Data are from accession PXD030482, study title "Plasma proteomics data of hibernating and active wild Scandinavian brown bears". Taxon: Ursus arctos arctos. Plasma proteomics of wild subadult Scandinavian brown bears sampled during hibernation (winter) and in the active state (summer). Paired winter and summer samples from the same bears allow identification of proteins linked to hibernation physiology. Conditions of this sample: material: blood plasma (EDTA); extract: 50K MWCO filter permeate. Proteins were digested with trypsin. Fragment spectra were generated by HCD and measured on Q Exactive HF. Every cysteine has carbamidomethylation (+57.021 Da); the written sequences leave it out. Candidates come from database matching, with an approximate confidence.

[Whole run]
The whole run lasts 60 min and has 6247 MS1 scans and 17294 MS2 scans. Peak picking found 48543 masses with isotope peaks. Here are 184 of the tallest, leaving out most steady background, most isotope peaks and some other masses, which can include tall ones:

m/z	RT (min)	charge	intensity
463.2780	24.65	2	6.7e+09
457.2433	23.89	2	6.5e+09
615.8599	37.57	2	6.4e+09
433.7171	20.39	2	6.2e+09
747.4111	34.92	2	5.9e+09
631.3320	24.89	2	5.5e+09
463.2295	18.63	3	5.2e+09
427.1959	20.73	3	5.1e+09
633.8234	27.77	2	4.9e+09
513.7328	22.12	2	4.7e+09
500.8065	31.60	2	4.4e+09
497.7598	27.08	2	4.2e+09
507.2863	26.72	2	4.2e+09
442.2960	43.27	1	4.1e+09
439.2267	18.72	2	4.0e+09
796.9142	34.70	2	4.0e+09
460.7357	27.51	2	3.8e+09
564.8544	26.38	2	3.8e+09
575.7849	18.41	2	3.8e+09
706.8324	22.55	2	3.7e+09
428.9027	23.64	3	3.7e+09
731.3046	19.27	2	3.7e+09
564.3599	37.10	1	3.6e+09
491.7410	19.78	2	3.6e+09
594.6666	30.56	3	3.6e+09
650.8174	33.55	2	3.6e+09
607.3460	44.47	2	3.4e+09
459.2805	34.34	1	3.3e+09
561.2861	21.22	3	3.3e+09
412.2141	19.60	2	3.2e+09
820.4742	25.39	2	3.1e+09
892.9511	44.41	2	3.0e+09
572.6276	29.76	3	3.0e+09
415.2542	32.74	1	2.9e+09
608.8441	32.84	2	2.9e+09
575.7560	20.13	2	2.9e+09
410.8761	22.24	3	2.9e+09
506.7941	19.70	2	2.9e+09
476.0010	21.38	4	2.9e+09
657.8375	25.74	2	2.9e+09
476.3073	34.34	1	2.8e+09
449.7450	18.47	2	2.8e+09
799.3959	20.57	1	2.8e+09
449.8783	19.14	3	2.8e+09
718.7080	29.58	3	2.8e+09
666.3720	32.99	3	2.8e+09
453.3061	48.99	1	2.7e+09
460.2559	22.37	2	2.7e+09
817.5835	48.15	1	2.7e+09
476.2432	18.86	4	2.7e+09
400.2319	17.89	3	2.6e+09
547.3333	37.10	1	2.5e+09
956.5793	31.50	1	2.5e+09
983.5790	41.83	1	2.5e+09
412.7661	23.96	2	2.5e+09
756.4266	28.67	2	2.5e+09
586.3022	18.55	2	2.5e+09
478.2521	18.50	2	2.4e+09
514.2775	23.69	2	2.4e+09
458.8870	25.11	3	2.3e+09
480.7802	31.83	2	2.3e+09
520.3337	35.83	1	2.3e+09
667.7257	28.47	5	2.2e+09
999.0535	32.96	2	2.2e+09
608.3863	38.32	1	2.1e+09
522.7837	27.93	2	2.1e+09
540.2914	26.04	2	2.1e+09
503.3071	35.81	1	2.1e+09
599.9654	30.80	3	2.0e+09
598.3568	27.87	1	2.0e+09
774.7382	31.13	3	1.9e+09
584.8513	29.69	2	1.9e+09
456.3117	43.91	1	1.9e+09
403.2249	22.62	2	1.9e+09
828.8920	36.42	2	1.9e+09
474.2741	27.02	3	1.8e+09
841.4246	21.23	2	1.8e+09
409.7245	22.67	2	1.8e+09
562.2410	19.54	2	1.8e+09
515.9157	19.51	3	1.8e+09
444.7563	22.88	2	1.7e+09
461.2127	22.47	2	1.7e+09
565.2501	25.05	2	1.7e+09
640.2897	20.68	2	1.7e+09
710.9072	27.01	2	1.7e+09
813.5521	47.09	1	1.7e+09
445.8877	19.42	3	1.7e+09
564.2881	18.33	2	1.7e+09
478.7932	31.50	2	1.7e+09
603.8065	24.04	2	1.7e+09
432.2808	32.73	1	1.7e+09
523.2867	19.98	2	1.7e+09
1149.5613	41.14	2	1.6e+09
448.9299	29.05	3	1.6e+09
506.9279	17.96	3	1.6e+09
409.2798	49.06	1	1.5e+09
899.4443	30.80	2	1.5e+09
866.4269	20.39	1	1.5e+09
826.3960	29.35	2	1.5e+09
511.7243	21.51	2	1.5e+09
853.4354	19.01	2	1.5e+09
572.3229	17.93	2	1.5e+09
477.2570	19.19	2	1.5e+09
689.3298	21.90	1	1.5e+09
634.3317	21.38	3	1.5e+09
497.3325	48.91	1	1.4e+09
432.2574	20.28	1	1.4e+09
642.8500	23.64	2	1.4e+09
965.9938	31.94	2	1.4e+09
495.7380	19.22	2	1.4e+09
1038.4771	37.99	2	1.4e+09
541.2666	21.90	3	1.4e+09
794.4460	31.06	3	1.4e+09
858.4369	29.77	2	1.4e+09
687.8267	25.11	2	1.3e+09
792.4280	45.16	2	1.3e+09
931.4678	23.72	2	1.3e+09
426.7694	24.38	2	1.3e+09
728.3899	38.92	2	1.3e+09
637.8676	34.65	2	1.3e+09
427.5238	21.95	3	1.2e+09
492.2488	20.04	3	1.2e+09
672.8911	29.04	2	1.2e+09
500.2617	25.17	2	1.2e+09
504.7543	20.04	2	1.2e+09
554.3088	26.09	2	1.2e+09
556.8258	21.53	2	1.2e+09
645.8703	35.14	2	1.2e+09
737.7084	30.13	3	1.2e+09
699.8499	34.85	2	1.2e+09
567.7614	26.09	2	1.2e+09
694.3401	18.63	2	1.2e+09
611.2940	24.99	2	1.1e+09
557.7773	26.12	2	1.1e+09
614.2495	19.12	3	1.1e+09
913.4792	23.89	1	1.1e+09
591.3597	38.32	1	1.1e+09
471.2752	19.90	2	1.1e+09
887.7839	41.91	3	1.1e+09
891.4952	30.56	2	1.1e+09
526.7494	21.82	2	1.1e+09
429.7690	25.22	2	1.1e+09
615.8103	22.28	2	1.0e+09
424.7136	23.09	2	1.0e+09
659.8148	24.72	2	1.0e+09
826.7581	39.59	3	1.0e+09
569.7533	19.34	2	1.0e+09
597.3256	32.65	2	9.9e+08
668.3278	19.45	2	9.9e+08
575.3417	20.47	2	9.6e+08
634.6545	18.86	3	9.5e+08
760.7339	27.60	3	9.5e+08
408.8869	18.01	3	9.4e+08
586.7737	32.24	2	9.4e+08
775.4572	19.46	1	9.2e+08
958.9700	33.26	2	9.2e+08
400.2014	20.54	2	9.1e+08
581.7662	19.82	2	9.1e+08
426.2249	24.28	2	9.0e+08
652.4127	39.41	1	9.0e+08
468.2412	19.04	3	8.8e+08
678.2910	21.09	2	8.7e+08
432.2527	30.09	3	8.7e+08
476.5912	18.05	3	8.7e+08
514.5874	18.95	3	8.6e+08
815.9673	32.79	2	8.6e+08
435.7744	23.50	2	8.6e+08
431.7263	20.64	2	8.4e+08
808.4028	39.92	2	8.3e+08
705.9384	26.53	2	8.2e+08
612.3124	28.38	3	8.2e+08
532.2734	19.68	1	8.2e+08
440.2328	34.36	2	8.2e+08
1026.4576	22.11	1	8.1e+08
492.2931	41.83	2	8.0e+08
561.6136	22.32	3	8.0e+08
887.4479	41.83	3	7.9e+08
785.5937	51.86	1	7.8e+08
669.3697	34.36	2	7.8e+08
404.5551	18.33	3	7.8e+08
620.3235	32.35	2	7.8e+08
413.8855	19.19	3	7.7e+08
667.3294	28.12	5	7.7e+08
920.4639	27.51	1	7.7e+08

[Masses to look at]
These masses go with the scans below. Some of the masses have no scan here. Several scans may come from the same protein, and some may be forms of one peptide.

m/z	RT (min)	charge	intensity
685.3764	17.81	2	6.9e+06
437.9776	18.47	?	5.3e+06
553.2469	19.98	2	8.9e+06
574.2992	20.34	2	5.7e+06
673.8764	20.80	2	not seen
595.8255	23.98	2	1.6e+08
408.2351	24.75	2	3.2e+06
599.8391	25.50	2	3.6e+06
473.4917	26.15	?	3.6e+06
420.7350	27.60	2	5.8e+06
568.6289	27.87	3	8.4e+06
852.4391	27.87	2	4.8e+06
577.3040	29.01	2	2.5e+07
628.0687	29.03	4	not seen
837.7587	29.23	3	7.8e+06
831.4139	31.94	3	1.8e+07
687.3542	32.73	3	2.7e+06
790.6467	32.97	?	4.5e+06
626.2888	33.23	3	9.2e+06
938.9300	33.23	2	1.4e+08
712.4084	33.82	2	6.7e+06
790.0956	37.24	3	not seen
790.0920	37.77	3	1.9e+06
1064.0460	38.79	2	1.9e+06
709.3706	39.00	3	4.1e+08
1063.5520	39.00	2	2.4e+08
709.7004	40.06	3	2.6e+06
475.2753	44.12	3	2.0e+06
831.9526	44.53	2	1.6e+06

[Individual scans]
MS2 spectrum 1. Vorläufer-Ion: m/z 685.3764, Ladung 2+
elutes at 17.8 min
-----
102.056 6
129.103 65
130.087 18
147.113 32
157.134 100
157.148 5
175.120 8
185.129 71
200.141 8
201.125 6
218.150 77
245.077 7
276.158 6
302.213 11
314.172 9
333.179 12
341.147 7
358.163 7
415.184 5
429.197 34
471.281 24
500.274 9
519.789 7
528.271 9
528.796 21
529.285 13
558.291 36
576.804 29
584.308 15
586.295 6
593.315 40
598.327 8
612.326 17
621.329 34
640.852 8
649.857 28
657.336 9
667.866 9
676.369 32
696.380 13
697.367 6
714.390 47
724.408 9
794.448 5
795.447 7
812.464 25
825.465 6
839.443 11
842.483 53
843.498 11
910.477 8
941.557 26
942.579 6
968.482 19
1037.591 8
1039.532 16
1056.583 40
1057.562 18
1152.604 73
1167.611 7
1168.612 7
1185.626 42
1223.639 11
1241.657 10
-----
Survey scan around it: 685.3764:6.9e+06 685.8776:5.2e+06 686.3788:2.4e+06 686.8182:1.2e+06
Interpreted peaks: 102.06 -> immonium E, 129.10 -> y1-H2O, 130.09 -> y1-NH3, 147.11 -> y1, 157.13 -> a2, 185.13 -> b2, 200.14 -> y2-H2O, 201.13 -> y2-NH3, 218.15 -> y2, 245.08 -> int(ED), 314.17 -> b3, 333.18 -> y3, 341.15 -> int(PQD), 358.16 -> int(LED), 429.20 -> b4, 471.28 -> y8++, 500.27 -> a5, 519.79 -> y9-H2O++, 528.27 -> b5, 528.80 -> y9++, 558.29 -> y5, 576.80 -> b10++, 584.31 -> y10-H2O++, 593.32 -> y10++, 612.33 -> b11++, 640.85 -> y11-H2O++, 649.86 -> y11++, 676.37 -> prec-H2O++, 696.38 -> y6-H2O, 697.37 -> y6-NH3, 714.39 -> y6, 794.45 -> b7-H2O, 795.45 -> b7-NH3, 812.46 -> b7, 825.47 -> y7-NH3, 842.48 -> y7, 941.56 -> y8, 1056.58 -> y9, 1152.60 -> b10, 1167.61 -> y10-H2O, 1168.61 -> y10-NH3, 1185.63 -> y10, 1223.64 -> b11
Hits: {"ALEDVKRPQDAK": 0.99}

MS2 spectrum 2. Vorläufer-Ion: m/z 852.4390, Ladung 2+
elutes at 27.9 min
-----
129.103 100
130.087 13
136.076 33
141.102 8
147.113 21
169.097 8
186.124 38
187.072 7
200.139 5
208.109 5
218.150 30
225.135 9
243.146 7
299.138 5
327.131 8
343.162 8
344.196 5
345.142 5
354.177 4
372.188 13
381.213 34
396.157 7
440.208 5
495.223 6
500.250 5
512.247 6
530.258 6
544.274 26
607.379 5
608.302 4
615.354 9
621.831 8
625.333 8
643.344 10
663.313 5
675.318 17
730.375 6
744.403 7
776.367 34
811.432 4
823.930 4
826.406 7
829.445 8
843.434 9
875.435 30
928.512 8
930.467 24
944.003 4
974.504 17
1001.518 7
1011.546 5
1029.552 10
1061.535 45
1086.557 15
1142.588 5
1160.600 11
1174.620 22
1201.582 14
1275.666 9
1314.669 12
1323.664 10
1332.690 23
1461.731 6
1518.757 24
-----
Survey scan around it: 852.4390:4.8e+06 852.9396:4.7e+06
Interpreted peaks: 129.10 -> y1-H2O, 130.09 -> y1-NH3, 136.08 -> immonium Y, 147.11 -> y1, 169.10 -> b2-NH3, 186.12 -> b2, 187.07 -> int(GE), 200.14 -> y2-H2O, 218.15 -> y2, 225.14 -> b3-H2O, 243.15 -> b3, 344.20 -> a4, 345.14 -> int(GEGT), 354.18 -> b4-H2O, 372.19 -> b4, 381.21 -> y3, 396.16 -> int(TMY), 512.25 -> b6-H2O, 530.26 -> b6, 544.27 -> y4, 625.33 -> b7-H2O, 643.34 -> b7, 675.32 -> y5, 730.38 -> b8, 776.37 -> y6, 811.43 -> b9-H2O, 823.93 -> y15++, 829.45 -> b9, 843.43 -> prec-H2O++, 875.44 -> y7, 928.51 -> b10, 974.50 -> y8, 1011.55 -> b11-H2O, 1029.55 -> b11, 1061.54 -> y9, 1142.59 -> b12-H2O, 1160.60 -> b12, 1174.62 -> y10, 1275.67 -> y11, 1314.67 -> y12-H2O, 1323.66 -> b13, 1332.69 -> y12, 1461.73 -> y13, 1518.76 -> y14
Hits: {"GKGEGTLSVVTMYYAK": 0.99}

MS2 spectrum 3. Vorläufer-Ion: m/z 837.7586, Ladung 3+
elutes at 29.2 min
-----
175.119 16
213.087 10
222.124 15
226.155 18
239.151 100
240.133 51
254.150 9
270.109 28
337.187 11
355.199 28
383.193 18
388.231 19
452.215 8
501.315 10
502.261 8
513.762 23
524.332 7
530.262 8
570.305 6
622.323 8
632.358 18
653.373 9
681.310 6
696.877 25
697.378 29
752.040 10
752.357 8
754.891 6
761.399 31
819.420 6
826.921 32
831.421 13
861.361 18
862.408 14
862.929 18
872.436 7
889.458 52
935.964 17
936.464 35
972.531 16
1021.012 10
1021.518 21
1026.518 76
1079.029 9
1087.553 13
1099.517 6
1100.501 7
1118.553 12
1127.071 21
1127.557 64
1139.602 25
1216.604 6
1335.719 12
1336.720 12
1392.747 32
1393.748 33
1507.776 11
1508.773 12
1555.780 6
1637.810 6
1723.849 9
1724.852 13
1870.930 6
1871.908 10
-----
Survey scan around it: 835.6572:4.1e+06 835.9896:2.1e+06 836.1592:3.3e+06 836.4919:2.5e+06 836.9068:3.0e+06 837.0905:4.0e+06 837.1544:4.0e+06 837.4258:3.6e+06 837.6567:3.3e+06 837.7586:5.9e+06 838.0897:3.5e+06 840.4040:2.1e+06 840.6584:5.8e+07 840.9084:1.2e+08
Interpreted peaks: 175.12 -> y1, 213.09 -> int(PD), 226.16 -> int(KP), 239.15 -> b2-H2O, 240.13 -> b2-NH3, 254.15 -> int(GPV), 270.11 -> int(PDG), 337.19 -> b3-NH3, 383.19 -> int(PDGI), 388.23 -> y4, 452.22 -> b4-NH3, 501.32 -> y5, 513.76 -> y9++, 530.26 -> int(PDGIF), 570.31 -> y10++, 622.32 -> b6-NH3, 632.36 -> y6, 696.88 -> y13++, 697.38 -> y13++ M+1, 761.40 -> y7, 831.42 -> prec-NH3+++, 872.44 -> y8-NH3, 889.46 -> y8, 935.96 -> y17++, 936.46 -> y17++ M+1, 1021.01 -> y19++, 1021.52 -> y19++ M+1, 1026.52 -> y9, 1099.52 -> b10-H2O, 1100.50 -> b10-NH3, 1139.60 -> y10, 1335.72 -> y12, 1336.72 -> y12 M+1, 1392.75 -> y13, 1393.75 -> y13 M+1, 1507.78 -> y14, 1508.77 -> y14 M+1, 1723.85 -> y16, 1724.85 -> y16 M+1, 1870.93 -> y17
Hits: {"QKPDGIFSEDGPVIHQEMIGGVR isolated at M+2": 0.99}

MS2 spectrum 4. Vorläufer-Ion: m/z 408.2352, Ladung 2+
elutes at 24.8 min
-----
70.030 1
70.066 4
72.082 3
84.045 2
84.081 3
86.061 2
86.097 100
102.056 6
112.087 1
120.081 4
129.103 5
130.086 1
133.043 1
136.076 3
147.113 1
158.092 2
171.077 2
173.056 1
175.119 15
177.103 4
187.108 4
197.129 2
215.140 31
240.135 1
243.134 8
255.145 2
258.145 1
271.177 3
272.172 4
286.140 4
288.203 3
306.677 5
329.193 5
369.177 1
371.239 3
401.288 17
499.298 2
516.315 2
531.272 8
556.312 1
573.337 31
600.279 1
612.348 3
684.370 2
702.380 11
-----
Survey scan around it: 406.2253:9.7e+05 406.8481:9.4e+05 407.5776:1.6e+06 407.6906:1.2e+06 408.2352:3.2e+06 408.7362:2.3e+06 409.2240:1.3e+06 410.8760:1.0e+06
Interpreted peaks: 84.05 -> immonium E-H2O, 86.10 -> immonium L/I, 102.06 -> immonium E, 112.09 -> immonium R-NH3, 158.09 -> y1-NH3, 173.06 -> int(GD), 175.12 -> y1, 215.14 -> a2, 243.13 -> b2, 271.18 -> y2-NH3, 286.14 -> int(GDL), 288.20 -> y2, 401.29 -> y3, 516.32 -> y4, 556.31 -> y5-NH3, 573.34 -> y5, 684.37 -> y6-H2O, 702.38 -> y6
Hits: {"LEGDLLR": 0.99}

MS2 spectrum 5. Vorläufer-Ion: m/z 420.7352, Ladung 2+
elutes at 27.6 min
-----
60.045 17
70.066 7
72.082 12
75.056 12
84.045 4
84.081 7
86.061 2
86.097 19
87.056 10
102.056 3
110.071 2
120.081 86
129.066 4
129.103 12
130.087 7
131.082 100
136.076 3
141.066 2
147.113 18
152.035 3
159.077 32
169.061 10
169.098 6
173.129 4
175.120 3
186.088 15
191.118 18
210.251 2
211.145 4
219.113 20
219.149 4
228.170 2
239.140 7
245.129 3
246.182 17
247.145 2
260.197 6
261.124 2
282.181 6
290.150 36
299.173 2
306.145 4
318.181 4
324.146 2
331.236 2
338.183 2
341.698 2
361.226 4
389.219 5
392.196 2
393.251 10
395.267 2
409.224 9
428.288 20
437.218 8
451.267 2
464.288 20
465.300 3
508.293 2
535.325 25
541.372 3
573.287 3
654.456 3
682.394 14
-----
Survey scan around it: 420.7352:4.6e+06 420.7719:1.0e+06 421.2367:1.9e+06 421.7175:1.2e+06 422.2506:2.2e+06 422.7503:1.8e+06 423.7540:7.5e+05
Interpreted peaks: 60.05 -> a1, 72.08 -> immonium V, 84.08 -> immonium K-NH3, 120.08 -> immonium F, 129.10 -> y1-H2O, 130.09 -> y1-NH3, 131.08 -> a2, 141.07 -> b2-H2O, 147.11 -> y1, 159.08 -> b2, 191.12 -> int(AF-CO), 219.11 -> int(AF), 219.15 -> int(FV-CO), 228.17 -> y2-H2O, 246.18 -> y2, 247.15 -> int(FV), 290.15 -> int(AFA), 306.15 -> b3, 318.18 -> int(AFV), 341.70 -> y6++, 389.22 -> int(AAFV), 393.25 -> y3, 437.22 -> int(FAAF), 464.29 -> y4, 535.33 -> y5, 682.39 -> y6
Hits: {"SAFAAFVK": 0.99}

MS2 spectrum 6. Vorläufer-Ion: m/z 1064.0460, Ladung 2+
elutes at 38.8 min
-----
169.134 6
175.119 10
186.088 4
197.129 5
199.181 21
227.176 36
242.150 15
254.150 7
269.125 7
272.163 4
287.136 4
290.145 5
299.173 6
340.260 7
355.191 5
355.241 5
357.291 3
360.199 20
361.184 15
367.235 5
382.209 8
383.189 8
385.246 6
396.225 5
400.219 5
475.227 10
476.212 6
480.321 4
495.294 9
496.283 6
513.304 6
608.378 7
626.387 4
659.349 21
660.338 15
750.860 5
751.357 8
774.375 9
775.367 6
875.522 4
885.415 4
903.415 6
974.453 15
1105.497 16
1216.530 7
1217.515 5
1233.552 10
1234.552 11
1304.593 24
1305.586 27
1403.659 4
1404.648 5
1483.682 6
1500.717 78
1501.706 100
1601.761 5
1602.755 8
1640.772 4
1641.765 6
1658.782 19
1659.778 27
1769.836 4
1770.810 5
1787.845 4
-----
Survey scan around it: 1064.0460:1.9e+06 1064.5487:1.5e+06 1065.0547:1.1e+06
Interpreted peaks: 169.13 -> int(PV-CO), 175.12 -> y1, 186.09 -> int(QG), 197.13 -> int(PV), 199.18 -> a2, 227.18 -> b2, 242.15 -> int(LQ), 269.13 -> int(QGT-H2O), 287.14 -> int(QGT), 299.17 -> int(LQG), 340.26 -> b3, 360.20 -> y3, 396.23 -> int(PVAQ), 400.22 -> int(LQGT), 475.23 -> y4, 608.38 -> b6-H2O, 626.39 -> b6, 659.35 -> y6, 750.86 -> y14++, 751.36 -> y14++ M+1, 774.38 -> y7, 885.42 -> y8-H2O, 903.42 -> y8, 974.45 -> y9, 1105.50 -> y10, 1216.53 -> y11-NH3, 1233.55 -> y11, 1234.55 -> y11 M+1, 1304.59 -> y12, 1305.59 -> y12 M+1, 1403.66 -> y13, 1483.68 -> y14-NH3, 1500.72 -> y14, 1601.76 -> y15, 1602.76 -> y15 M+1, 1640.77 -> y16-H2O, 1641.77 -> y16-NH3, 1658.78 -> y16, 1659.78 -> y16 M+1
Hits: {"ILLQGTPVAQMAEDAIDANR isolated at M+1": 0.80, "ILLQGTPVAQ(deam)MAEDAIDANR": 0.10}
Either deamidation, or the instrument picked a heavier isotope.

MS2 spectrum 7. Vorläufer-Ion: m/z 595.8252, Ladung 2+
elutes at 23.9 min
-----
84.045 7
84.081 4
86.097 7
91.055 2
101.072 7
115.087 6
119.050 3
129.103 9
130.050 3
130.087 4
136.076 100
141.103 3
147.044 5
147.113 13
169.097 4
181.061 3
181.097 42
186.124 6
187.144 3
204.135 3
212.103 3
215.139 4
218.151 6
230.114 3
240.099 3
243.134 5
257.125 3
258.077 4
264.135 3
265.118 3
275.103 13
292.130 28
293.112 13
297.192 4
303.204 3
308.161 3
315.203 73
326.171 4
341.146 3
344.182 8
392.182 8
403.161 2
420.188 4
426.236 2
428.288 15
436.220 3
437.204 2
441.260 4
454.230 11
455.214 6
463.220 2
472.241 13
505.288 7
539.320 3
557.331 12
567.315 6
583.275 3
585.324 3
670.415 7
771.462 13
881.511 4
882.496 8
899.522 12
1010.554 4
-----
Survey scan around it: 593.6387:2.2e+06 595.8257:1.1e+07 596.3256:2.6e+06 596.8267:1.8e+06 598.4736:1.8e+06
Interpreted peaks: 84.05 -> immonium E-H2O, 84.08 -> immonium K-NH3, 86.10 -> immonium L/I, 101.07 -> immonium Q, 129.10 -> y1-H2O, 130.09 -> y1-NH3, 136.08 -> immonium Y, 141.10 -> int(PA-CO), 147.11 -> y1, 169.10 -> int(PA), 187.14 -> int(TI-CO), 212.10 -> int(QT-H2O), 215.14 -> int(TI), 218.15 -> y2, 230.11 -> int(QT), 243.13 -> int(IE), 257.13 -> int(QQ), 264.14 -> a2, 275.10 -> b2-NH3, 292.13 -> b2, 297.19 -> y3-H2O, 315.20 -> y3, 326.17 -> int(TIE-H2O), 344.18 -> int(TIE), 403.16 -> b3-NH3, 420.19 -> b3, 428.29 -> y4, 441.26 -> y8-H2O++, 472.24 -> int(QTIE), 505.29 -> y9-H2O++, 539.32 -> y5-H2O, 557.33 -> y5, 670.42 -> y6, 771.46 -> y7, 881.51 -> y8-H2O, 882.50 -> y8-NH3, 899.52 -> y8, 1010.55 -> y9-NH3
Hits: {"YQQTIEIPAK": 0.99}

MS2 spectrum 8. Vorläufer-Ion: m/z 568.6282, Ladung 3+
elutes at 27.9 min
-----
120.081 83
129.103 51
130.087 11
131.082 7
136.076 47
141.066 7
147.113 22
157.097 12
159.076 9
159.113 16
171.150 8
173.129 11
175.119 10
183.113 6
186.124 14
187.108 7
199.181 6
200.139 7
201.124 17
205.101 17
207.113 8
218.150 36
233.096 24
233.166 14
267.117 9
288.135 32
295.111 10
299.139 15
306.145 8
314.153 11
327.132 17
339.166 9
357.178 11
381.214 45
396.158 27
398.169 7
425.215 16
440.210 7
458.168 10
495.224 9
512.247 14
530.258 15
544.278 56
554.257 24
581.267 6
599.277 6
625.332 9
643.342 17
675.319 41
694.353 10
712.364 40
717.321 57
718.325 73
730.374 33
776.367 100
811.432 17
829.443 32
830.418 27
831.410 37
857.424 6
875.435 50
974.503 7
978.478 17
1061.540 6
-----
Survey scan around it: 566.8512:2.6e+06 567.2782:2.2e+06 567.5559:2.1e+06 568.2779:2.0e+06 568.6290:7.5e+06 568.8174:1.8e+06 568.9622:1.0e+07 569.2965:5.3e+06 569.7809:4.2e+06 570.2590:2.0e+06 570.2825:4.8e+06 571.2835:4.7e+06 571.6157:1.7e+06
The same neutral mass as scan 2, in a different charge state and at about the same time. Recurring here: that scan's y2, y3, y4, y5, y6, y7, y8 and y9.
Interpreted peaks: 129.10 -> y1-H2O, 130.09 -> y1-NH3, 131.08 -> int(GT-CO), 136.08 -> immonium Y, 141.07 -> int(GT-H2O), 147.11 -> y1, 159.08 -> int(GT), 159.11 -> int(SV-CO), 186.12 -> b2, 187.11 -> int(SV), 200.14 -> y2-H2O, 201.12 -> y2-NH3, 205.10 -> int(TM-CO), 218.15 -> y2, 233.10 -> int(TM), 267.12 -> int(MY-CO), 295.11 -> int(MY), 299.14 -> int(YY-CO), 327.13 -> int(YY), 357.18 -> b8-NH3++, 381.21 -> y3, 396.16 -> int(TMY), 398.17 -> int(YYA), 512.25 -> b6-H2O, 530.26 -> b6, 544.28 -> y4, 625.33 -> b7-H2O, 643.34 -> b7, 675.32 -> y5, 712.36 -> b8-H2O, 730.37 -> b8, 776.37 -> y6, 811.43 -> b9-H2O, 829.44 -> b9, 857.42 -> y7-H2O, 875.44 -> y7, 974.50 -> y8, 1061.54 -> y9
Hits: {"GKGEGTLSVVTMYYAK": 0.99}

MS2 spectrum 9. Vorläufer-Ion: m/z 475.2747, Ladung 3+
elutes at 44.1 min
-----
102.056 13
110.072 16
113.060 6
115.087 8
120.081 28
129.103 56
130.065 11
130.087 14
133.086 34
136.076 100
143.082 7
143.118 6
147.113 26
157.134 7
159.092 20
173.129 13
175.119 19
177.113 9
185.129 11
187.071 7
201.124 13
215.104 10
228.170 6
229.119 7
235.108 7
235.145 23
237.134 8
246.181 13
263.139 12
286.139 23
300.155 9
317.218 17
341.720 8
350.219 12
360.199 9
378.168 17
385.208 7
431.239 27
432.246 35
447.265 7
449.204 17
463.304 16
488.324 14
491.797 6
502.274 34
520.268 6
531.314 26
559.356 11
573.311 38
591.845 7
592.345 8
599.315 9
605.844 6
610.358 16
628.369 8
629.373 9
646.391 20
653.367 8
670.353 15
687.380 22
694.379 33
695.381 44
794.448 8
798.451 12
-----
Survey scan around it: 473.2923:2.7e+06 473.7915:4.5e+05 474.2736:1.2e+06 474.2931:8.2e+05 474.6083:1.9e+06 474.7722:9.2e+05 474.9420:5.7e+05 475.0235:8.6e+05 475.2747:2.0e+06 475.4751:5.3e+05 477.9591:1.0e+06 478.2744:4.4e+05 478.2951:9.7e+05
Interpreted peaks: 102.06 -> immonium E, 110.07 -> immonium H, 159.09 -> immonium W, 175.12 -> y1, 237.13 -> b2, 350.22 -> b3, 463.30 -> b4, 488.32 -> y4, 559.36 -> y5, 646.39 -> y6
Hits: {"HVILWESASLLR": 0.90}
Probable co-eluting peptide: VKDLATVYVDAVK (3+), giving 147.11 -> y1, 228.17 -> b2, 246.18 -> y2, 317.22 -> y3, 432.25 -> y4, 531.31 -> y5, 628.37 -> b6, 694.38 -> y6

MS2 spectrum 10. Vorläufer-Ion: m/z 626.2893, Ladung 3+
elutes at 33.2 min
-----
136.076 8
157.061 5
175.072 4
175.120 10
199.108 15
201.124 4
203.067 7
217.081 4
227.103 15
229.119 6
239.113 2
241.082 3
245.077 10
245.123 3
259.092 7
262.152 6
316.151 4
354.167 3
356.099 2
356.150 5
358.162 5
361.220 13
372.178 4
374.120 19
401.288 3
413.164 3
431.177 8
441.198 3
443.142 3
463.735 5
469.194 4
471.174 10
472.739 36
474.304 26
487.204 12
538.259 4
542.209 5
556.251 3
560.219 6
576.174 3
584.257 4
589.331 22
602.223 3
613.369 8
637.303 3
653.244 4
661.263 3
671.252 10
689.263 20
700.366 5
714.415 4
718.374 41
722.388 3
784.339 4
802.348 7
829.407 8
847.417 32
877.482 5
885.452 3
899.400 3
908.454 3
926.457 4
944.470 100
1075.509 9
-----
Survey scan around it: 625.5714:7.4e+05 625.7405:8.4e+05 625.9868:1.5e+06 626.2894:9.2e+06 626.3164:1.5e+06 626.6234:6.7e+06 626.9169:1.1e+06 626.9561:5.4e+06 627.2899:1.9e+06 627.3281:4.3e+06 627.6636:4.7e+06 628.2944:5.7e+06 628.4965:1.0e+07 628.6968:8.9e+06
Interpreted peaks: 175.07 -> a2, 175.12 -> y1, 199.11 -> int(PE-CO), 201.12 -> int(DL-CO), 203.07 -> b2, 217.08 -> int(DE-CO), 227.10 -> int(PE), 229.12 -> int(DL), 241.08 -> int(EE-H2O), 245.08 -> int(DE), 245.12 -> y2-NH3, 259.09 -> int(EE), 262.15 -> y2, 316.15 -> b3, 354.17 -> int(EEI-H2O), 358.16 -> int(LDE), 361.22 -> y3, 372.18 -> int(EEI), 374.12 -> int(DEE), 413.16 -> b4-H2O, 431.18 -> b4, 463.74 -> y8-H2O++, 471.17 -> int(PEED), 472.74 -> y8++, 474.30 -> y4, 487.20 -> int(LDEE), 538.26 -> y9++, 542.21 -> b5-H2O, 560.22 -> b5, 584.26 -> int(PEEDI), 589.33 -> y5, 671.25 -> b6-H2O, 689.26 -> b6, 700.37 -> y6-H2O, 718.37 -> y6, 784.34 -> b7-H2O, 802.35 -> b7, 829.41 -> y7-H2O, 847.42 -> y7, 926.46 -> y8-H2O, 944.47 -> y8, 1075.51 -> y9
Hits: {"SDLDEEIMPEEDIVSR": 0.99}

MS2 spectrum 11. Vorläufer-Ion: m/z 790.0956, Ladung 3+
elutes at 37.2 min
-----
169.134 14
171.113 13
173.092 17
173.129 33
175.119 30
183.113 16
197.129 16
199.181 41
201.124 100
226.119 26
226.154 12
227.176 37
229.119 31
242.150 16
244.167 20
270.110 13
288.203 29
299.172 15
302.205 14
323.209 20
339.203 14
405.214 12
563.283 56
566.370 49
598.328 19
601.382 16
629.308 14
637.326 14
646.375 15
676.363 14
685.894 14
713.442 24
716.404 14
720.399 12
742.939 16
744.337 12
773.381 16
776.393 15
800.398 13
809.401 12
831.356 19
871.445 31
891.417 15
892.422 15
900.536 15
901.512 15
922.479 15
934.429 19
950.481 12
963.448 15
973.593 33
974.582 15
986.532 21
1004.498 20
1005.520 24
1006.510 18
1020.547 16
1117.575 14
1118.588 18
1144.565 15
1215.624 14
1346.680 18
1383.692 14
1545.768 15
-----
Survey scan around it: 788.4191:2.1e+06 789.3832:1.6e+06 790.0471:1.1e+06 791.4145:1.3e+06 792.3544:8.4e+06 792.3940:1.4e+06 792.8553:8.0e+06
Interpreted peaks: 199.18 -> a2, 227.18 -> b2, 299.17 -> int(LQG), 601.38 -> y5, 716.40 -> y6, 773.38 -> y14++, 871.45 -> y16++, 900.54 -> y8, 950.48 -> y18++, 1005.52 -> y19-H2O++, 1118.59 -> y21-H2O++, 1215.62 -> y11, 1346.68 -> y12, 1545.77 -> y14
Hits: {"ILLQGTPVAQMAEDAIDANRLK isolated at M+1": 0.90}

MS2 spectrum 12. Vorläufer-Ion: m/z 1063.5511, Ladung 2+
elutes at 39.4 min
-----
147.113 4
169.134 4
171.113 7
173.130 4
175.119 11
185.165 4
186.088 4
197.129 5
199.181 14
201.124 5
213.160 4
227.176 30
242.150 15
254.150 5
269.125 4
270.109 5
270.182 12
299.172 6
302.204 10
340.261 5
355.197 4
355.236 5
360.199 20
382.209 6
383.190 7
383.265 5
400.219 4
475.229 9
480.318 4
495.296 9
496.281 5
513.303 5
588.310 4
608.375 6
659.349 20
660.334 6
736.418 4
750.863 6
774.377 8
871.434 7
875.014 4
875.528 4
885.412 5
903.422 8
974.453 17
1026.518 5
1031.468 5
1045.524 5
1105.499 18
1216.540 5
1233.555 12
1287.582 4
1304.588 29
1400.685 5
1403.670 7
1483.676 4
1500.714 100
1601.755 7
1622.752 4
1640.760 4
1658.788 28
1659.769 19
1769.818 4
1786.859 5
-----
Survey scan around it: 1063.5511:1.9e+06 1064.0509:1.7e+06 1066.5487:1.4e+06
Interpreted peaks: 169.13 -> int(PV-CO), 171.11 -> int(VA), 175.12 -> y1, 186.09 -> int(QG), 197.13 -> int(PV), 199.18 -> a2, 227.18 -> b2, 242.15 -> int(LQ), 299.17 -> int(LQG), 340.26 -> b3, 355.20 -> int(GTPV), 355.24 -> int(LLQ), 360.20 -> y3, 400.22 -> int(LQGT), 475.23 -> y4, 588.31 -> y5, 608.38 -> b6-H2O, 659.35 -> y6, 750.86 -> y14++, 774.38 -> y7, 875.53 -> b9-H2O, 885.41 -> y8-H2O, 903.42 -> y8, 974.45 -> y9, 1105.50 -> y10, 1216.54 -> y11-NH3, 1233.56 -> y11, 1287.58 -> y12-NH3, 1304.59 -> y12, 1403.67 -> y13, 1483.68 -> y14-NH3, 1500.71 -> y14, 1601.76 -> y15, 1640.76 -> y16-H2O, 1658.79 -> y16, 1769.82 -> y17-NH3, 1786.86 -> y17
Hits: {"ILLQGTPVAQMAEDAIDANR": 0.99}

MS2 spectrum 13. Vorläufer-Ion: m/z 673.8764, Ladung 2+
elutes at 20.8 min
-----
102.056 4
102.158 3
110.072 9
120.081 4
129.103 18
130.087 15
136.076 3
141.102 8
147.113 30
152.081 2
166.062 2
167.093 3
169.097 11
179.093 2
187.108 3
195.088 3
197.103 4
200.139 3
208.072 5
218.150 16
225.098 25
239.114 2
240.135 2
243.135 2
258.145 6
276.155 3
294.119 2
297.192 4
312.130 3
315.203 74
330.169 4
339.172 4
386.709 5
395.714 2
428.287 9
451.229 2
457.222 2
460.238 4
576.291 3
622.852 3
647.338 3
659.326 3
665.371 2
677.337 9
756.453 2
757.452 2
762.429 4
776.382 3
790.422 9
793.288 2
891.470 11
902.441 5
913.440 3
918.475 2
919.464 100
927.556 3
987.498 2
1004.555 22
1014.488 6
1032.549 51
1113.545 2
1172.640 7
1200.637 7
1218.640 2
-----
Compared with scan 7, the neutral mass is about 156.10 Da heavier. The peaks in common include that scan's y1, y2, y3 and y4. Moved by the same mass: that scan's b3 to 576.29 (b4 here).
Interpreted peaks: 102.06 -> immonium E, 129.10 -> y1-H2O, 130.09 -> y1-NH3, 136.08 -> immonium Y, 141.10 -> int(PA-CO), 147.11 -> y1, 169.10 -> int(PA), 200.14 -> y2-H2O, 218.15 -> y2, 243.14 -> int(IE), 297.19 -> y3-H2O, 315.20 -> y3, 330.17 -> b5-H2O++, 339.17 -> b5++, 386.71 -> b6-H2O++, 395.71 -> b6++, 428.29 -> y4, 451.23 -> b7-H2O++, 460.24 -> b7++, 576.29 -> b4, 659.33 -> b5-H2O, 677.34 -> b5, 762.43 -> a6, 790.42 -> b6, 891.47 -> a7, 902.44 -> b7-NH3, 919.46 -> b7, 1004.56 -> a8, 1032.55 -> b8, 1172.64 -> y10-H2O, 1200.64 -> b10
Hits: {"RYQQTIEIPAK": 0.99}

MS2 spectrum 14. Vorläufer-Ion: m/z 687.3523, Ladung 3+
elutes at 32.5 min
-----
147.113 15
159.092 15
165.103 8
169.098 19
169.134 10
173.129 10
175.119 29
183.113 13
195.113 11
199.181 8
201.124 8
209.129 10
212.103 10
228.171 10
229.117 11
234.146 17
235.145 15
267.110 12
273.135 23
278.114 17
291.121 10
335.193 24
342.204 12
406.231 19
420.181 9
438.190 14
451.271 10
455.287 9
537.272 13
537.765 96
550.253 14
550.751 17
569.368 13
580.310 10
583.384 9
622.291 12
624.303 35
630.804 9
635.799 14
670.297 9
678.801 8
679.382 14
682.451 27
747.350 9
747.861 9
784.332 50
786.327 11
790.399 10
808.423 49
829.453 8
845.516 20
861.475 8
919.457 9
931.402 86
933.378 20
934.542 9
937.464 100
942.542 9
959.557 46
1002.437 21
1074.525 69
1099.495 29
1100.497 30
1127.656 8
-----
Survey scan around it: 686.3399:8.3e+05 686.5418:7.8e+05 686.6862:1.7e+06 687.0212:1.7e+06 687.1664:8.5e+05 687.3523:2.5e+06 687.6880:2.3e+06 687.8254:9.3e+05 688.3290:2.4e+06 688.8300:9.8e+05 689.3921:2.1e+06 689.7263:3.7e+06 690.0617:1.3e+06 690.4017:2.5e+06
Interpreted peaks: 147.11 -> y1, 228.17 -> b2, 234.15 -> y2, 335.19 -> y3, 342.20 -> int(VEL), 406.23 -> y4, 455.29 -> int(VELL), 537.27 -> y5, 550.25 -> y10++, 550.75 -> y10++ M+1, 569.37 -> b5, 624.30 -> y6, 682.45 -> b6, 784.33 -> y7, 845.52 -> b7, 931.40 -> y8, 959.56 -> b8, 1002.44 -> y9, 1099.50 -> y10, 1100.50 -> y10 M+1, 1127.66 -> b10
Hits: {"VKVELLYNPAFCSMATSK isolated at M+2": 0.99}

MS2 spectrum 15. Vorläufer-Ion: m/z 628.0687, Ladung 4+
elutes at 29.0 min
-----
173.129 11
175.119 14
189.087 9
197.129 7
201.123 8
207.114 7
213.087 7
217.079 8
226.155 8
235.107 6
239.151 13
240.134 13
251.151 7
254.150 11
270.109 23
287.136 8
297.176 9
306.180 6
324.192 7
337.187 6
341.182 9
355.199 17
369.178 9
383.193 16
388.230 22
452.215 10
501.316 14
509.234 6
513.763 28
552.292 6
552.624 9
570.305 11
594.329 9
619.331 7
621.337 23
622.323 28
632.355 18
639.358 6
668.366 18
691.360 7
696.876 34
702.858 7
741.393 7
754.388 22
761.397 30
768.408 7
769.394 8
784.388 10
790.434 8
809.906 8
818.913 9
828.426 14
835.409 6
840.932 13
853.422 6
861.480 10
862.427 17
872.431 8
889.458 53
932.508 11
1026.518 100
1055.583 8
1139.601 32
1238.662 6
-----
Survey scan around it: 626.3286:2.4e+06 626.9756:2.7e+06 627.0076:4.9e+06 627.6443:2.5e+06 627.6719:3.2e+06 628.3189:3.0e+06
Interpreted peaks: 175.12 -> y1, 197.13 -> int(PV), 207.11 -> int(FS-CO), 213.09 -> int(PD), 226.16 -> int(KP), 235.11 -> int(FS), 239.15 -> b2-H2O, 240.13 -> b2-NH3, 251.15 -> int(IH), 254.15 -> int(GPV), 270.11 -> int(PDG), 337.19 -> b3-NH3, 341.18 -> int(KPD), 369.18 -> int(DGPV), 383.19 -> int(PDGI), 388.23 -> y4, 452.22 -> b4-NH3, 501.32 -> y5, 509.23 -> b5-NH3, 513.76 -> y9++, 570.31 -> y10++, 621.34 -> b6-H2O, 622.32 -> b6-NH3, 632.36 -> y6, 668.37 -> y12++, 696.88 -> y13++, 754.39 -> y14++, 761.40 -> y7, 768.41 -> b7-H2O, 769.39 -> b7-NH3, 809.91 -> y15-H2O++, 818.91 -> y15++, 853.42 -> y16-H2O++, 862.43 -> y16++, 872.43 -> y8-NH3, 889.46 -> y8, 1026.52 -> y9, 1139.60 -> y10, 1238.66 -> y11
Hits: {"QKPDGIFSEDGPVIHQEMIGGVR": 0.99}

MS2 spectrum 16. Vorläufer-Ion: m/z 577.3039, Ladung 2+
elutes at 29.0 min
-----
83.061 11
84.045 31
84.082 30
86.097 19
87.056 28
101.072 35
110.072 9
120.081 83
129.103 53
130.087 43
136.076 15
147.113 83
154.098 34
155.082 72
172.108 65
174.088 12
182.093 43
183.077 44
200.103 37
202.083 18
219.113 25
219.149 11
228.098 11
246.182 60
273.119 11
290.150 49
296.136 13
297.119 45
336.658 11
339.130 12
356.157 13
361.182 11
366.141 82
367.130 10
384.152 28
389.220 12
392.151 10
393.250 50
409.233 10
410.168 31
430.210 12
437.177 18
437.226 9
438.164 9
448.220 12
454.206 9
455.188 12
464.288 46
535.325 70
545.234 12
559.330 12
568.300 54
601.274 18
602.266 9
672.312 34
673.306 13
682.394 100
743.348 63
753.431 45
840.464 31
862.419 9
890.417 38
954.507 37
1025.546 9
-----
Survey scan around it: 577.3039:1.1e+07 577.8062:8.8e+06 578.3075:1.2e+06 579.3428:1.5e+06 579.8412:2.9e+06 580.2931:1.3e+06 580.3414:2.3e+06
Against scan 5, the neutral mass is about 313.14 Da heavier. The peaks in common include that scan's y1, y2, y3, y4, y5 and y6.
Interpreted peaks: 84.05 -> immonium Q-NH3, 84.08 -> immonium K-NH3, 87.06 -> immonium N, 101.07 -> a1, 120.08 -> immonium F, 129.10 -> y1-H2O, 130.09 -> y1-NH3, 147.11 -> y1, 172.11 -> a2, 174.09 -> int(NS-CO), 182.09 -> b2-H2O, 183.08 -> b2-NH3, 200.10 -> b2, 202.08 -> int(NS), 219.11 -> int(AF), 246.18 -> y2, 273.12 -> int(ANS), 290.15 -> int(AFA), 296.14 -> b3-H2O, 297.12 -> b3-NH3, 384.15 -> b4-NH3, 389.22 -> int(AAFV), 393.25 -> y3, 454.21 -> b5-H2O, 455.19 -> b5-NH3, 464.29 -> y4, 535.33 -> y5, 568.30 -> prec-H2O++, 601.27 -> b6-H2O, 672.31 -> b7-H2O, 682.39 -> y6, 743.35 -> b8-H2O, 753.43 -> y7, 840.46 -> y8, 890.42 -> b9-H2O, 954.51 -> y9, 1025.55 -> y10
Hits: {"QANSAFAAFVK": 0.99}

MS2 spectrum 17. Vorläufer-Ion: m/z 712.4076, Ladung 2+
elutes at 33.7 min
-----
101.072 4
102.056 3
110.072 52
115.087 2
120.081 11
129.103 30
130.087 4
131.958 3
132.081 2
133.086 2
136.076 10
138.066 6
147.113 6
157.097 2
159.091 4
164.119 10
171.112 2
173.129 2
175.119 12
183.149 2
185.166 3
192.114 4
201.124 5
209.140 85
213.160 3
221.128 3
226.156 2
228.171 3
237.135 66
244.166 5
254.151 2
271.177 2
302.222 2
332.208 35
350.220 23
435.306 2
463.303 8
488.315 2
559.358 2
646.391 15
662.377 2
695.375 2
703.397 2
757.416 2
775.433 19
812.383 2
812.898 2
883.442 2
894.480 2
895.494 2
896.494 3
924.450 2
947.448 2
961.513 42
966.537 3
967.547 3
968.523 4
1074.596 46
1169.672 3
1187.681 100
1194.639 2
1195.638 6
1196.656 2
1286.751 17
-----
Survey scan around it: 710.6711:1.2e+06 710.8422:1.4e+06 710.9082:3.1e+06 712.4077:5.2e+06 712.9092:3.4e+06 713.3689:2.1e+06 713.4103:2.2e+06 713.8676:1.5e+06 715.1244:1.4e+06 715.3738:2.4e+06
The same neutral mass as scan 9, in a different charge state, but 10 min earlier. Shared peaks include that scan's b2, b3, b4, y1, y4, y5 and y6.
Interpreted peaks: 102.06 -> immonium E, 110.07 -> immonium H, 159.09 -> immonium W, 173.13 -> int(SL-CO), 175.12 -> y1, 185.17 -> int(VI-CO), 201.12 -> int(SL), 209.14 -> a2, 213.16 -> int(VI), 237.14 -> b2, 271.18 -> y2-NH3, 332.21 -> b3-H2O, 350.22 -> b3, 435.31 -> a4, 463.30 -> b4, 488.32 -> y4, 559.36 -> y5, 646.39 -> y6, 703.40 -> prec-H2O++, 757.42 -> y7-H2O, 775.43 -> y7, 961.51 -> y8, 1074.60 -> y9, 1169.67 -> y10-H2O, 1187.68 -> y10, 1286.75 -> y11
Hits: {"HVILWESASLLR": 0.99}

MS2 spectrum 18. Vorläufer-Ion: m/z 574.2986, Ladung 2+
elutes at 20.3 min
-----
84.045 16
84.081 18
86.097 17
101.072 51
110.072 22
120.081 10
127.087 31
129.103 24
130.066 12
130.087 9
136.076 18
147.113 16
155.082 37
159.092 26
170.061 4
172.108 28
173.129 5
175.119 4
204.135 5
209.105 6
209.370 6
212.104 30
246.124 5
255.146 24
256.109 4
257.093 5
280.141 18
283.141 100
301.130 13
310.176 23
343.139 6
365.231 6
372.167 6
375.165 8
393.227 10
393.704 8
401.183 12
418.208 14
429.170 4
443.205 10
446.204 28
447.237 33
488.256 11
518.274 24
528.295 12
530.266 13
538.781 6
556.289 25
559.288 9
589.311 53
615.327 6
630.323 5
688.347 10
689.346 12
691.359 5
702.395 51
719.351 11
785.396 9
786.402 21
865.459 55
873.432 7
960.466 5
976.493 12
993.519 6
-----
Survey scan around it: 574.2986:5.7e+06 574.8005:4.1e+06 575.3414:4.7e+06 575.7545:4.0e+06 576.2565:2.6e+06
Interpreted peaks: 84.05 -> immonium Q-NH3, 84.08 -> immonium K-NH3, 86.10 -> immonium L/I, 101.07 -> immonium Q, 110.07 -> immonium H, 127.09 -> a2, 129.10 -> y1-H2O, 130.09 -> y1-NH3, 136.08 -> immonium Y, 147.11 -> y1, 155.08 -> b2, 209.11 -> int(AH), 255.15 -> a3, 280.14 -> int(AAH), 283.14 -> b3, 301.13 -> int(HY), 310.18 -> y2, 372.17 -> int(AHY), 393.23 -> int(LAAH), 418.21 -> a4, 443.21 -> int(AAHY), 446.20 -> b4, 447.24 -> y3, 518.27 -> y4, 559.29 -> b5, 589.31 -> y5, 630.32 -> b6, 702.40 -> y6, 865.46 -> y7, 976.49 -> y8-NH3, 993.52 -> y8
Hits: {"(+26)-AGQYLAAHYK": 0.65, "anything else": 0.35}

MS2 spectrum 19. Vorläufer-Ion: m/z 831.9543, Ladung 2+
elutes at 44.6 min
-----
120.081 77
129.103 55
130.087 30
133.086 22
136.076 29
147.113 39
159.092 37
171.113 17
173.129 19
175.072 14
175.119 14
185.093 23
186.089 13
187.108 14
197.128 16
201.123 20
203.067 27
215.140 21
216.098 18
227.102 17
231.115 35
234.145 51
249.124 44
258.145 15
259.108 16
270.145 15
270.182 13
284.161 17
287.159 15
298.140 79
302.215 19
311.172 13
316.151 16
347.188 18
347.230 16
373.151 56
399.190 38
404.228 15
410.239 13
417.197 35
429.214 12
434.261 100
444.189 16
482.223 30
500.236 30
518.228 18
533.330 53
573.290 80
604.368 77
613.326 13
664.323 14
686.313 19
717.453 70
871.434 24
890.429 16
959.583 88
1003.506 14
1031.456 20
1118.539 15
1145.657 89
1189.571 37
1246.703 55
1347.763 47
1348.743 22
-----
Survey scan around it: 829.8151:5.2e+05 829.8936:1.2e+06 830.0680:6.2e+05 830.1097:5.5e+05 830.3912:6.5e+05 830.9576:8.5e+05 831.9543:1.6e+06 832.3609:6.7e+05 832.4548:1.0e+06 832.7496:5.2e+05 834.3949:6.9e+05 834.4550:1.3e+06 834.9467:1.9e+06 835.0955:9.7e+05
Interpreted peaks: 129.10 -> y1-H2O, 130.09 -> y1-NH3, 147.11 -> y1, 159.09 -> immonium W, 171.11 -> int(AV), 173.13 -> int(SI-CO), 175.07 -> a2, 187.11 -> int(VS), 197.13 -> int(IT-H2O), 201.12 -> int(SI), 203.07 -> b2, 215.14 -> int(IT), 234.15 -> y2, 258.15 -> int(AVS), 298.14 -> b3-H2O, 316.15 -> b3, 347.23 -> y3, 399.19 -> b4-H2O, 417.20 -> b4, 429.21 -> int(WEI), 434.26 -> y4, 500.24 -> b5-H2O, 518.23 -> int(TTWE), 533.33 -> y5, 604.37 -> y6, 686.31 -> b6-H2O, 717.45 -> y7, 959.58 -> y9, 1145.66 -> y10, 1246.70 -> y11, 1347.76 -> y12
Hits: {"DSITTWEILAVSLSK": 0.99}

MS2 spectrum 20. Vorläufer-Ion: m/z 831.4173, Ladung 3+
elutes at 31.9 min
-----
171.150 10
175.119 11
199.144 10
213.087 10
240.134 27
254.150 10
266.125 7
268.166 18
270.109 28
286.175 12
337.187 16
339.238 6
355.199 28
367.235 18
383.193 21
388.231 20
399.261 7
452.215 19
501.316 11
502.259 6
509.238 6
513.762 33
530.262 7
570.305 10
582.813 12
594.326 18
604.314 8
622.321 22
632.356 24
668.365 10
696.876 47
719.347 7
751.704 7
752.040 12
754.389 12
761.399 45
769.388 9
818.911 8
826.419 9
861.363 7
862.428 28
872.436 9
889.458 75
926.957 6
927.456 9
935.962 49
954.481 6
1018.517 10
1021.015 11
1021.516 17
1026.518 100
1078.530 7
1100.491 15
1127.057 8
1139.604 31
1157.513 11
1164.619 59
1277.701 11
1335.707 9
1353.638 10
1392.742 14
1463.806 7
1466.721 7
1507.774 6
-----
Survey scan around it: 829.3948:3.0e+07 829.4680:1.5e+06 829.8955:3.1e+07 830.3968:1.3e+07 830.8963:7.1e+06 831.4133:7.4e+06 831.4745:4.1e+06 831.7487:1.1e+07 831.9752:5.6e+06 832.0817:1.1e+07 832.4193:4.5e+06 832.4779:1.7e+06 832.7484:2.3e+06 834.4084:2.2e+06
Compared with scan 15, this peptide measures about 17.02 Da lighter. Shared peaks include scan 15's y9++, y10, y10++, y12++, y13++, y14++, y15++ and y16++.
Interpreted peaks: 175.12 -> y1, 213.09 -> int(PD), 240.13 -> b2, 254.15 -> int(GPV), 266.13 -> int(HQ), 270.11 -> int(PDG), 337.19 -> b3, 367.24 -> int(GPVI), 383.19 -> int(PDGI), 388.23 -> y4, 452.22 -> b4, 501.32 -> y5, 509.24 -> b5, 513.76 -> y9++, 530.26 -> int(PDGIF), 570.31 -> y10++, 594.33 -> a6, 604.31 -> b6-H2O, 622.32 -> b6, 632.36 -> y6, 668.37 -> y12++, 696.88 -> y13++, 751.70 -> y21+++, 752.04 -> y21+++ M+1, 754.39 -> y14++, 761.40 -> y7, 769.39 -> b7, 818.91 -> y15++, 862.43 -> y16++, 872.44 -> y8-NH3, 889.46 -> y8, 926.96 -> y17-H2O++, 927.46 -> y17-NH3++, 935.96 -> y17++, 1021.02 -> y19++, 1021.52 -> y19++ M+1, 1026.52 -> y9, 1078.53 -> y20++, 1100.49 -> b10, 1127.06 -> y21++, 1139.60 -> y10, 1157.51 -> b11, 1353.64 -> b13, 1392.74 -> y13, 1466.72 -> b14, 1507.77 -> y14
Hits: {"(pyro)-QKPDGIFSEDGPVIHQEMIGGVR": 0.99}

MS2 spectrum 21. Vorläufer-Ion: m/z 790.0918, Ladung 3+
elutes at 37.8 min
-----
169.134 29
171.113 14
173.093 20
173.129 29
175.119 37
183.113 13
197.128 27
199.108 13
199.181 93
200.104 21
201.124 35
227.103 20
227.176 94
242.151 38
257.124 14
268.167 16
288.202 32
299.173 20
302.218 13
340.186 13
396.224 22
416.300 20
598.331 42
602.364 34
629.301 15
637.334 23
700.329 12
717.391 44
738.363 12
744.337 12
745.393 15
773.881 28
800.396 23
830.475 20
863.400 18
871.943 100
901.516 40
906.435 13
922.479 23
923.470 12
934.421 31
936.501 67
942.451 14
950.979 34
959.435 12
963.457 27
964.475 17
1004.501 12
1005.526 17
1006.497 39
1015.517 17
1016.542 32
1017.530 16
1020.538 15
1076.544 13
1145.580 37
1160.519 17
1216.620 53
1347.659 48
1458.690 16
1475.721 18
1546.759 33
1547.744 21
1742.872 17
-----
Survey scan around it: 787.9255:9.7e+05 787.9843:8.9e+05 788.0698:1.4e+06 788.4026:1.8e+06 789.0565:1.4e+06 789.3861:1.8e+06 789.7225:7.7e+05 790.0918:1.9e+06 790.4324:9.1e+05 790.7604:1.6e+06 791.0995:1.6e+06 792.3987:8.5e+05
Against scan 12, this peptide measures about 242.17 Da heavier. Recurring here: scan 12's b2. Moved by the same mass: that scan's y3 to 602.36 (y5 here), y4 to 717.39 (y6 here), y5 to 830.48 (y7 here), y6 to 901.52 (y8 here), y7 to 1016.54 (y9 here).
Interpreted peaks: 169.13 -> int(PV-CO), 171.11 -> int(VA), 197.13 -> int(PV), 199.11 -> int(TP), 199.18 -> a2, 200.10 -> int(AQ), 227.18 -> b2, 242.15 -> int(LQ), 268.17 -> int(PVA), 299.17 -> int(LQG), 396.22 -> int(PVAQ), 416.30 -> y3, 602.36 -> y5, 717.39 -> y6, 738.36 -> y13++, 773.88 -> y14++, 830.48 -> y7, 871.94 -> y16++, 901.52 -> y8, 950.98 -> y18++, 1006.50 -> y19-NH3++, 1016.54 -> y9, 1145.58 -> y10, 1216.62 -> y11, 1347.66 -> y12, 1458.69 -> y13-NH3, 1475.72 -> y13, 1546.76 -> y14, 1742.87 -> y16
Hits: {"ILLQGTPVAQMAEDAIDAN(deam)RLK": 0.98}

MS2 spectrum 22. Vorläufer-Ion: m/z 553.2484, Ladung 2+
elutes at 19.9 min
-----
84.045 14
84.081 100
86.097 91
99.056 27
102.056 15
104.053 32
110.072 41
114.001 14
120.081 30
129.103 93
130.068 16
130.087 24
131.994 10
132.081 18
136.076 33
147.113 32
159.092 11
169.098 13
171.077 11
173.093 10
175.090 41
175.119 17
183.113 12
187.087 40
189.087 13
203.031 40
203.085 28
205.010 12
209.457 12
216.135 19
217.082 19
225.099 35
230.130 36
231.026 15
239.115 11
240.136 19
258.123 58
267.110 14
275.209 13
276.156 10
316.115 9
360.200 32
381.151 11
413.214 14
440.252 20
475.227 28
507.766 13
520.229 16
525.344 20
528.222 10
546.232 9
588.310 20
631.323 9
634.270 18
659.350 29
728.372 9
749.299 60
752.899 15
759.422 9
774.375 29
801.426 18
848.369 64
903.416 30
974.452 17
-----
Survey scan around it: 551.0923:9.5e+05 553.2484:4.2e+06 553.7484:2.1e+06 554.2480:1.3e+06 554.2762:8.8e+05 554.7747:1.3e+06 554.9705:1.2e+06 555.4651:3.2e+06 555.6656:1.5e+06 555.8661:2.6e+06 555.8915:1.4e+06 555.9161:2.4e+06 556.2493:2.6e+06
Compared with scan 12, the neutral mass is about 1020.61 Da lighter. Shared peaks include that scan's y1, y3, y4, y5, y6, y7, y8 and y9.
Interpreted peaks: 84.05 -> immonium E-H2O, 86.10 -> immonium L/I, 102.06 -> immonium E, 104.05 -> immonium M, 175.09 -> a2, 175.12 -> y1, 203.09 -> b2, 316.12 -> int(AED), 360.20 -> y3, 475.23 -> y4, 588.31 -> y5, 659.35 -> y6, 774.38 -> y7, 903.42 -> y8, 974.45 -> y9
Hits: {"MAEDAIDANR": 0.90}

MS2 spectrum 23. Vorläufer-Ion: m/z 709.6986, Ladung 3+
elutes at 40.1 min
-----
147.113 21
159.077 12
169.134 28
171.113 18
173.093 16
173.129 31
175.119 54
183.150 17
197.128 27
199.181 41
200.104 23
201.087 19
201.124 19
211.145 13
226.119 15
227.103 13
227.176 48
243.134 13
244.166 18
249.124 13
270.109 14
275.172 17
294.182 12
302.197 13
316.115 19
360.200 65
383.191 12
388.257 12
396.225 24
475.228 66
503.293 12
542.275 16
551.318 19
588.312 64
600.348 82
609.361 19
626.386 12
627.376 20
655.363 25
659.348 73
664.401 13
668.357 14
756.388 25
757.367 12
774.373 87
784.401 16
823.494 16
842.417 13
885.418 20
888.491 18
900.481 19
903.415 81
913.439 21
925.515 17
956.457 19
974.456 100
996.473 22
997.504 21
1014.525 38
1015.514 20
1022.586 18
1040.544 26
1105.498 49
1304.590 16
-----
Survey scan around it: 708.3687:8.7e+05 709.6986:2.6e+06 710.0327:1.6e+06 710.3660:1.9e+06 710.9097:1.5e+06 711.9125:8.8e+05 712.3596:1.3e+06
Relative to scan 12, the neutral mass is about 0.99 Da heavier. The peaks in common include that scan's y4, y5, y6, y7, y8, y9, y10 and y12.
Interpreted peaks: 159.08 -> int(GT), 169.13 -> int(PV-CO), 171.11 -> int(VA), 173.09 -> int(AE-CO), 175.12 -> y1, 197.13 -> int(PV), 199.18 -> a2, 200.10 -> int(AQ), 201.09 -> int(AE), 227.18 -> b2, 243.13 -> int(LQ(deam)), 316.12 -> int(AED), 360.20 -> y3, 396.23 -> int(PVAQ), 475.23 -> y4, 588.31 -> y5, 609.36 -> b6-H2O, 627.38 -> b6, 659.35 -> y6, 774.37 -> y7, 823.49 -> b8, 903.42 -> y8, 974.46 -> y9, 1022.59 -> b10, 1105.50 -> y10, 1304.59 -> y12
Hits: {"ILLQ(deam)GTPVAQMAEDAIDANR": 0.90}

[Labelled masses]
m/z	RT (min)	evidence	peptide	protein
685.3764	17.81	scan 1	ALEDVKRPQDAK	Complement C3 (A0A8M1FPW0)
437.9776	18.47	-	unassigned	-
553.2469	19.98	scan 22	MAEDAIDANR	Complement C3 (A0A8M1FPW0)
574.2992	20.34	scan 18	(+26)-AGQYLAAHYK (uncertain)	Complement C3 (A0A8M1FPW0), if the peptide is right
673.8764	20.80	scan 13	RYQQTIEIPAK	Complement C3 (A0A8M1FPW0)
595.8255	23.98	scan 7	YQQTIEIPAK	Complement C3 (A0A8M1FPW0)
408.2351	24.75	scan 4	LEGDLLR	Complement C3 (A0A8M1FPW0)
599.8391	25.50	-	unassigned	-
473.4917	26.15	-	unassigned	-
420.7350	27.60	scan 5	SAFAAFVK	Complement C3 (A0A8M1FPW0)
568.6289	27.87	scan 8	GKGEGTLSVVTMYYAK	Complement C3 (A0A8M1FPW0)
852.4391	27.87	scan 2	GKGEGTLSVVTMYYAK	Complement C3 (A0A8M1FPW0)
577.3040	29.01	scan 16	QANSAFAAFVK	Complement C3 (A0A8M1FPW0)
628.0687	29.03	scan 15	QKPDGIFSEDGPVIHQEMIGGVR	Complement C3 (A0A8M1FPW0)
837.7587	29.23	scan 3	QKPDGIFSEDGPVIHQEMIGGVR isolated at M+2	Complement C3 (A0A8M1FPW0)
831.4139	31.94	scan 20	(pyro)-QKPDGIFSEDGPVIHQEMIGGVR	Complement C3 (A0A8M1FPW0)
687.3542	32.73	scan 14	VKVELLYNPAFCSMATSK isolated at M+2	Complement C3 (A0A8M1FPW0)
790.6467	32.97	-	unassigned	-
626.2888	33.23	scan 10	SDLDEEIMPEEDIVSR	Complement C3 (A0A8M1FPW0)
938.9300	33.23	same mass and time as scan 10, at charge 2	SDLDEEIMPEEDIVSR	Complement C3 (A0A8M1FPW0)
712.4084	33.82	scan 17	HVILWESASLLR	Complement C3 (A0A8M1FPW0)
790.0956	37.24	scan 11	ILLQGTPVAQMAEDAIDANRLK isolated at M+1	Complement C3 (A0A8M1FPW0)
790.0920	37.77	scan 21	ILLQGTPVAQMAEDAIDAN(deam)RLK	Complement C3 (A0A8M1FPW0)
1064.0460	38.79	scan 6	ILLQGTPVAQMAEDAIDANR isolated at M+1 (uncertain)	Complement C3 (A0A8M1FPW0)
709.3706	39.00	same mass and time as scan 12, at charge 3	ILLQGTPVAQMAEDAIDANR	Complement C3 (A0A8M1FPW0)
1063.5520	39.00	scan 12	ILLQGTPVAQMAEDAIDANR	Complement C3 (A0A8M1FPW0)
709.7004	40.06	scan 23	ILLQ(deam)GTPVAQMAEDAIDANR	Complement C3 (A0A8M1FPW0)
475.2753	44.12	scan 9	HVILWESASLLR	Complement C3 (A0A8M1FPW0)
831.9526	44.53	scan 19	DSITTWEILAVSLSK	Complement C3 (A0A8M1FPW0)

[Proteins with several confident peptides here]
- Scans 1, 2, 3, 4, 5, 6, 7, 8, 9, 10, 11, 12, 13, 14, 15, 16, 17, 19, 20, 21, 22 and 23: 15 peptides of Complement C3 (C3, A0A8M1FPW0, Ursus maritimus). These scans cover residues 750-765, 798-812, 863-880, 882-892, 981-1002, 1062-1072, 1113-1135, 1203-1209, 1310-1321, 1337-1352 and 1371-1382 of its 1663 residues. Scan 18 may belong here too.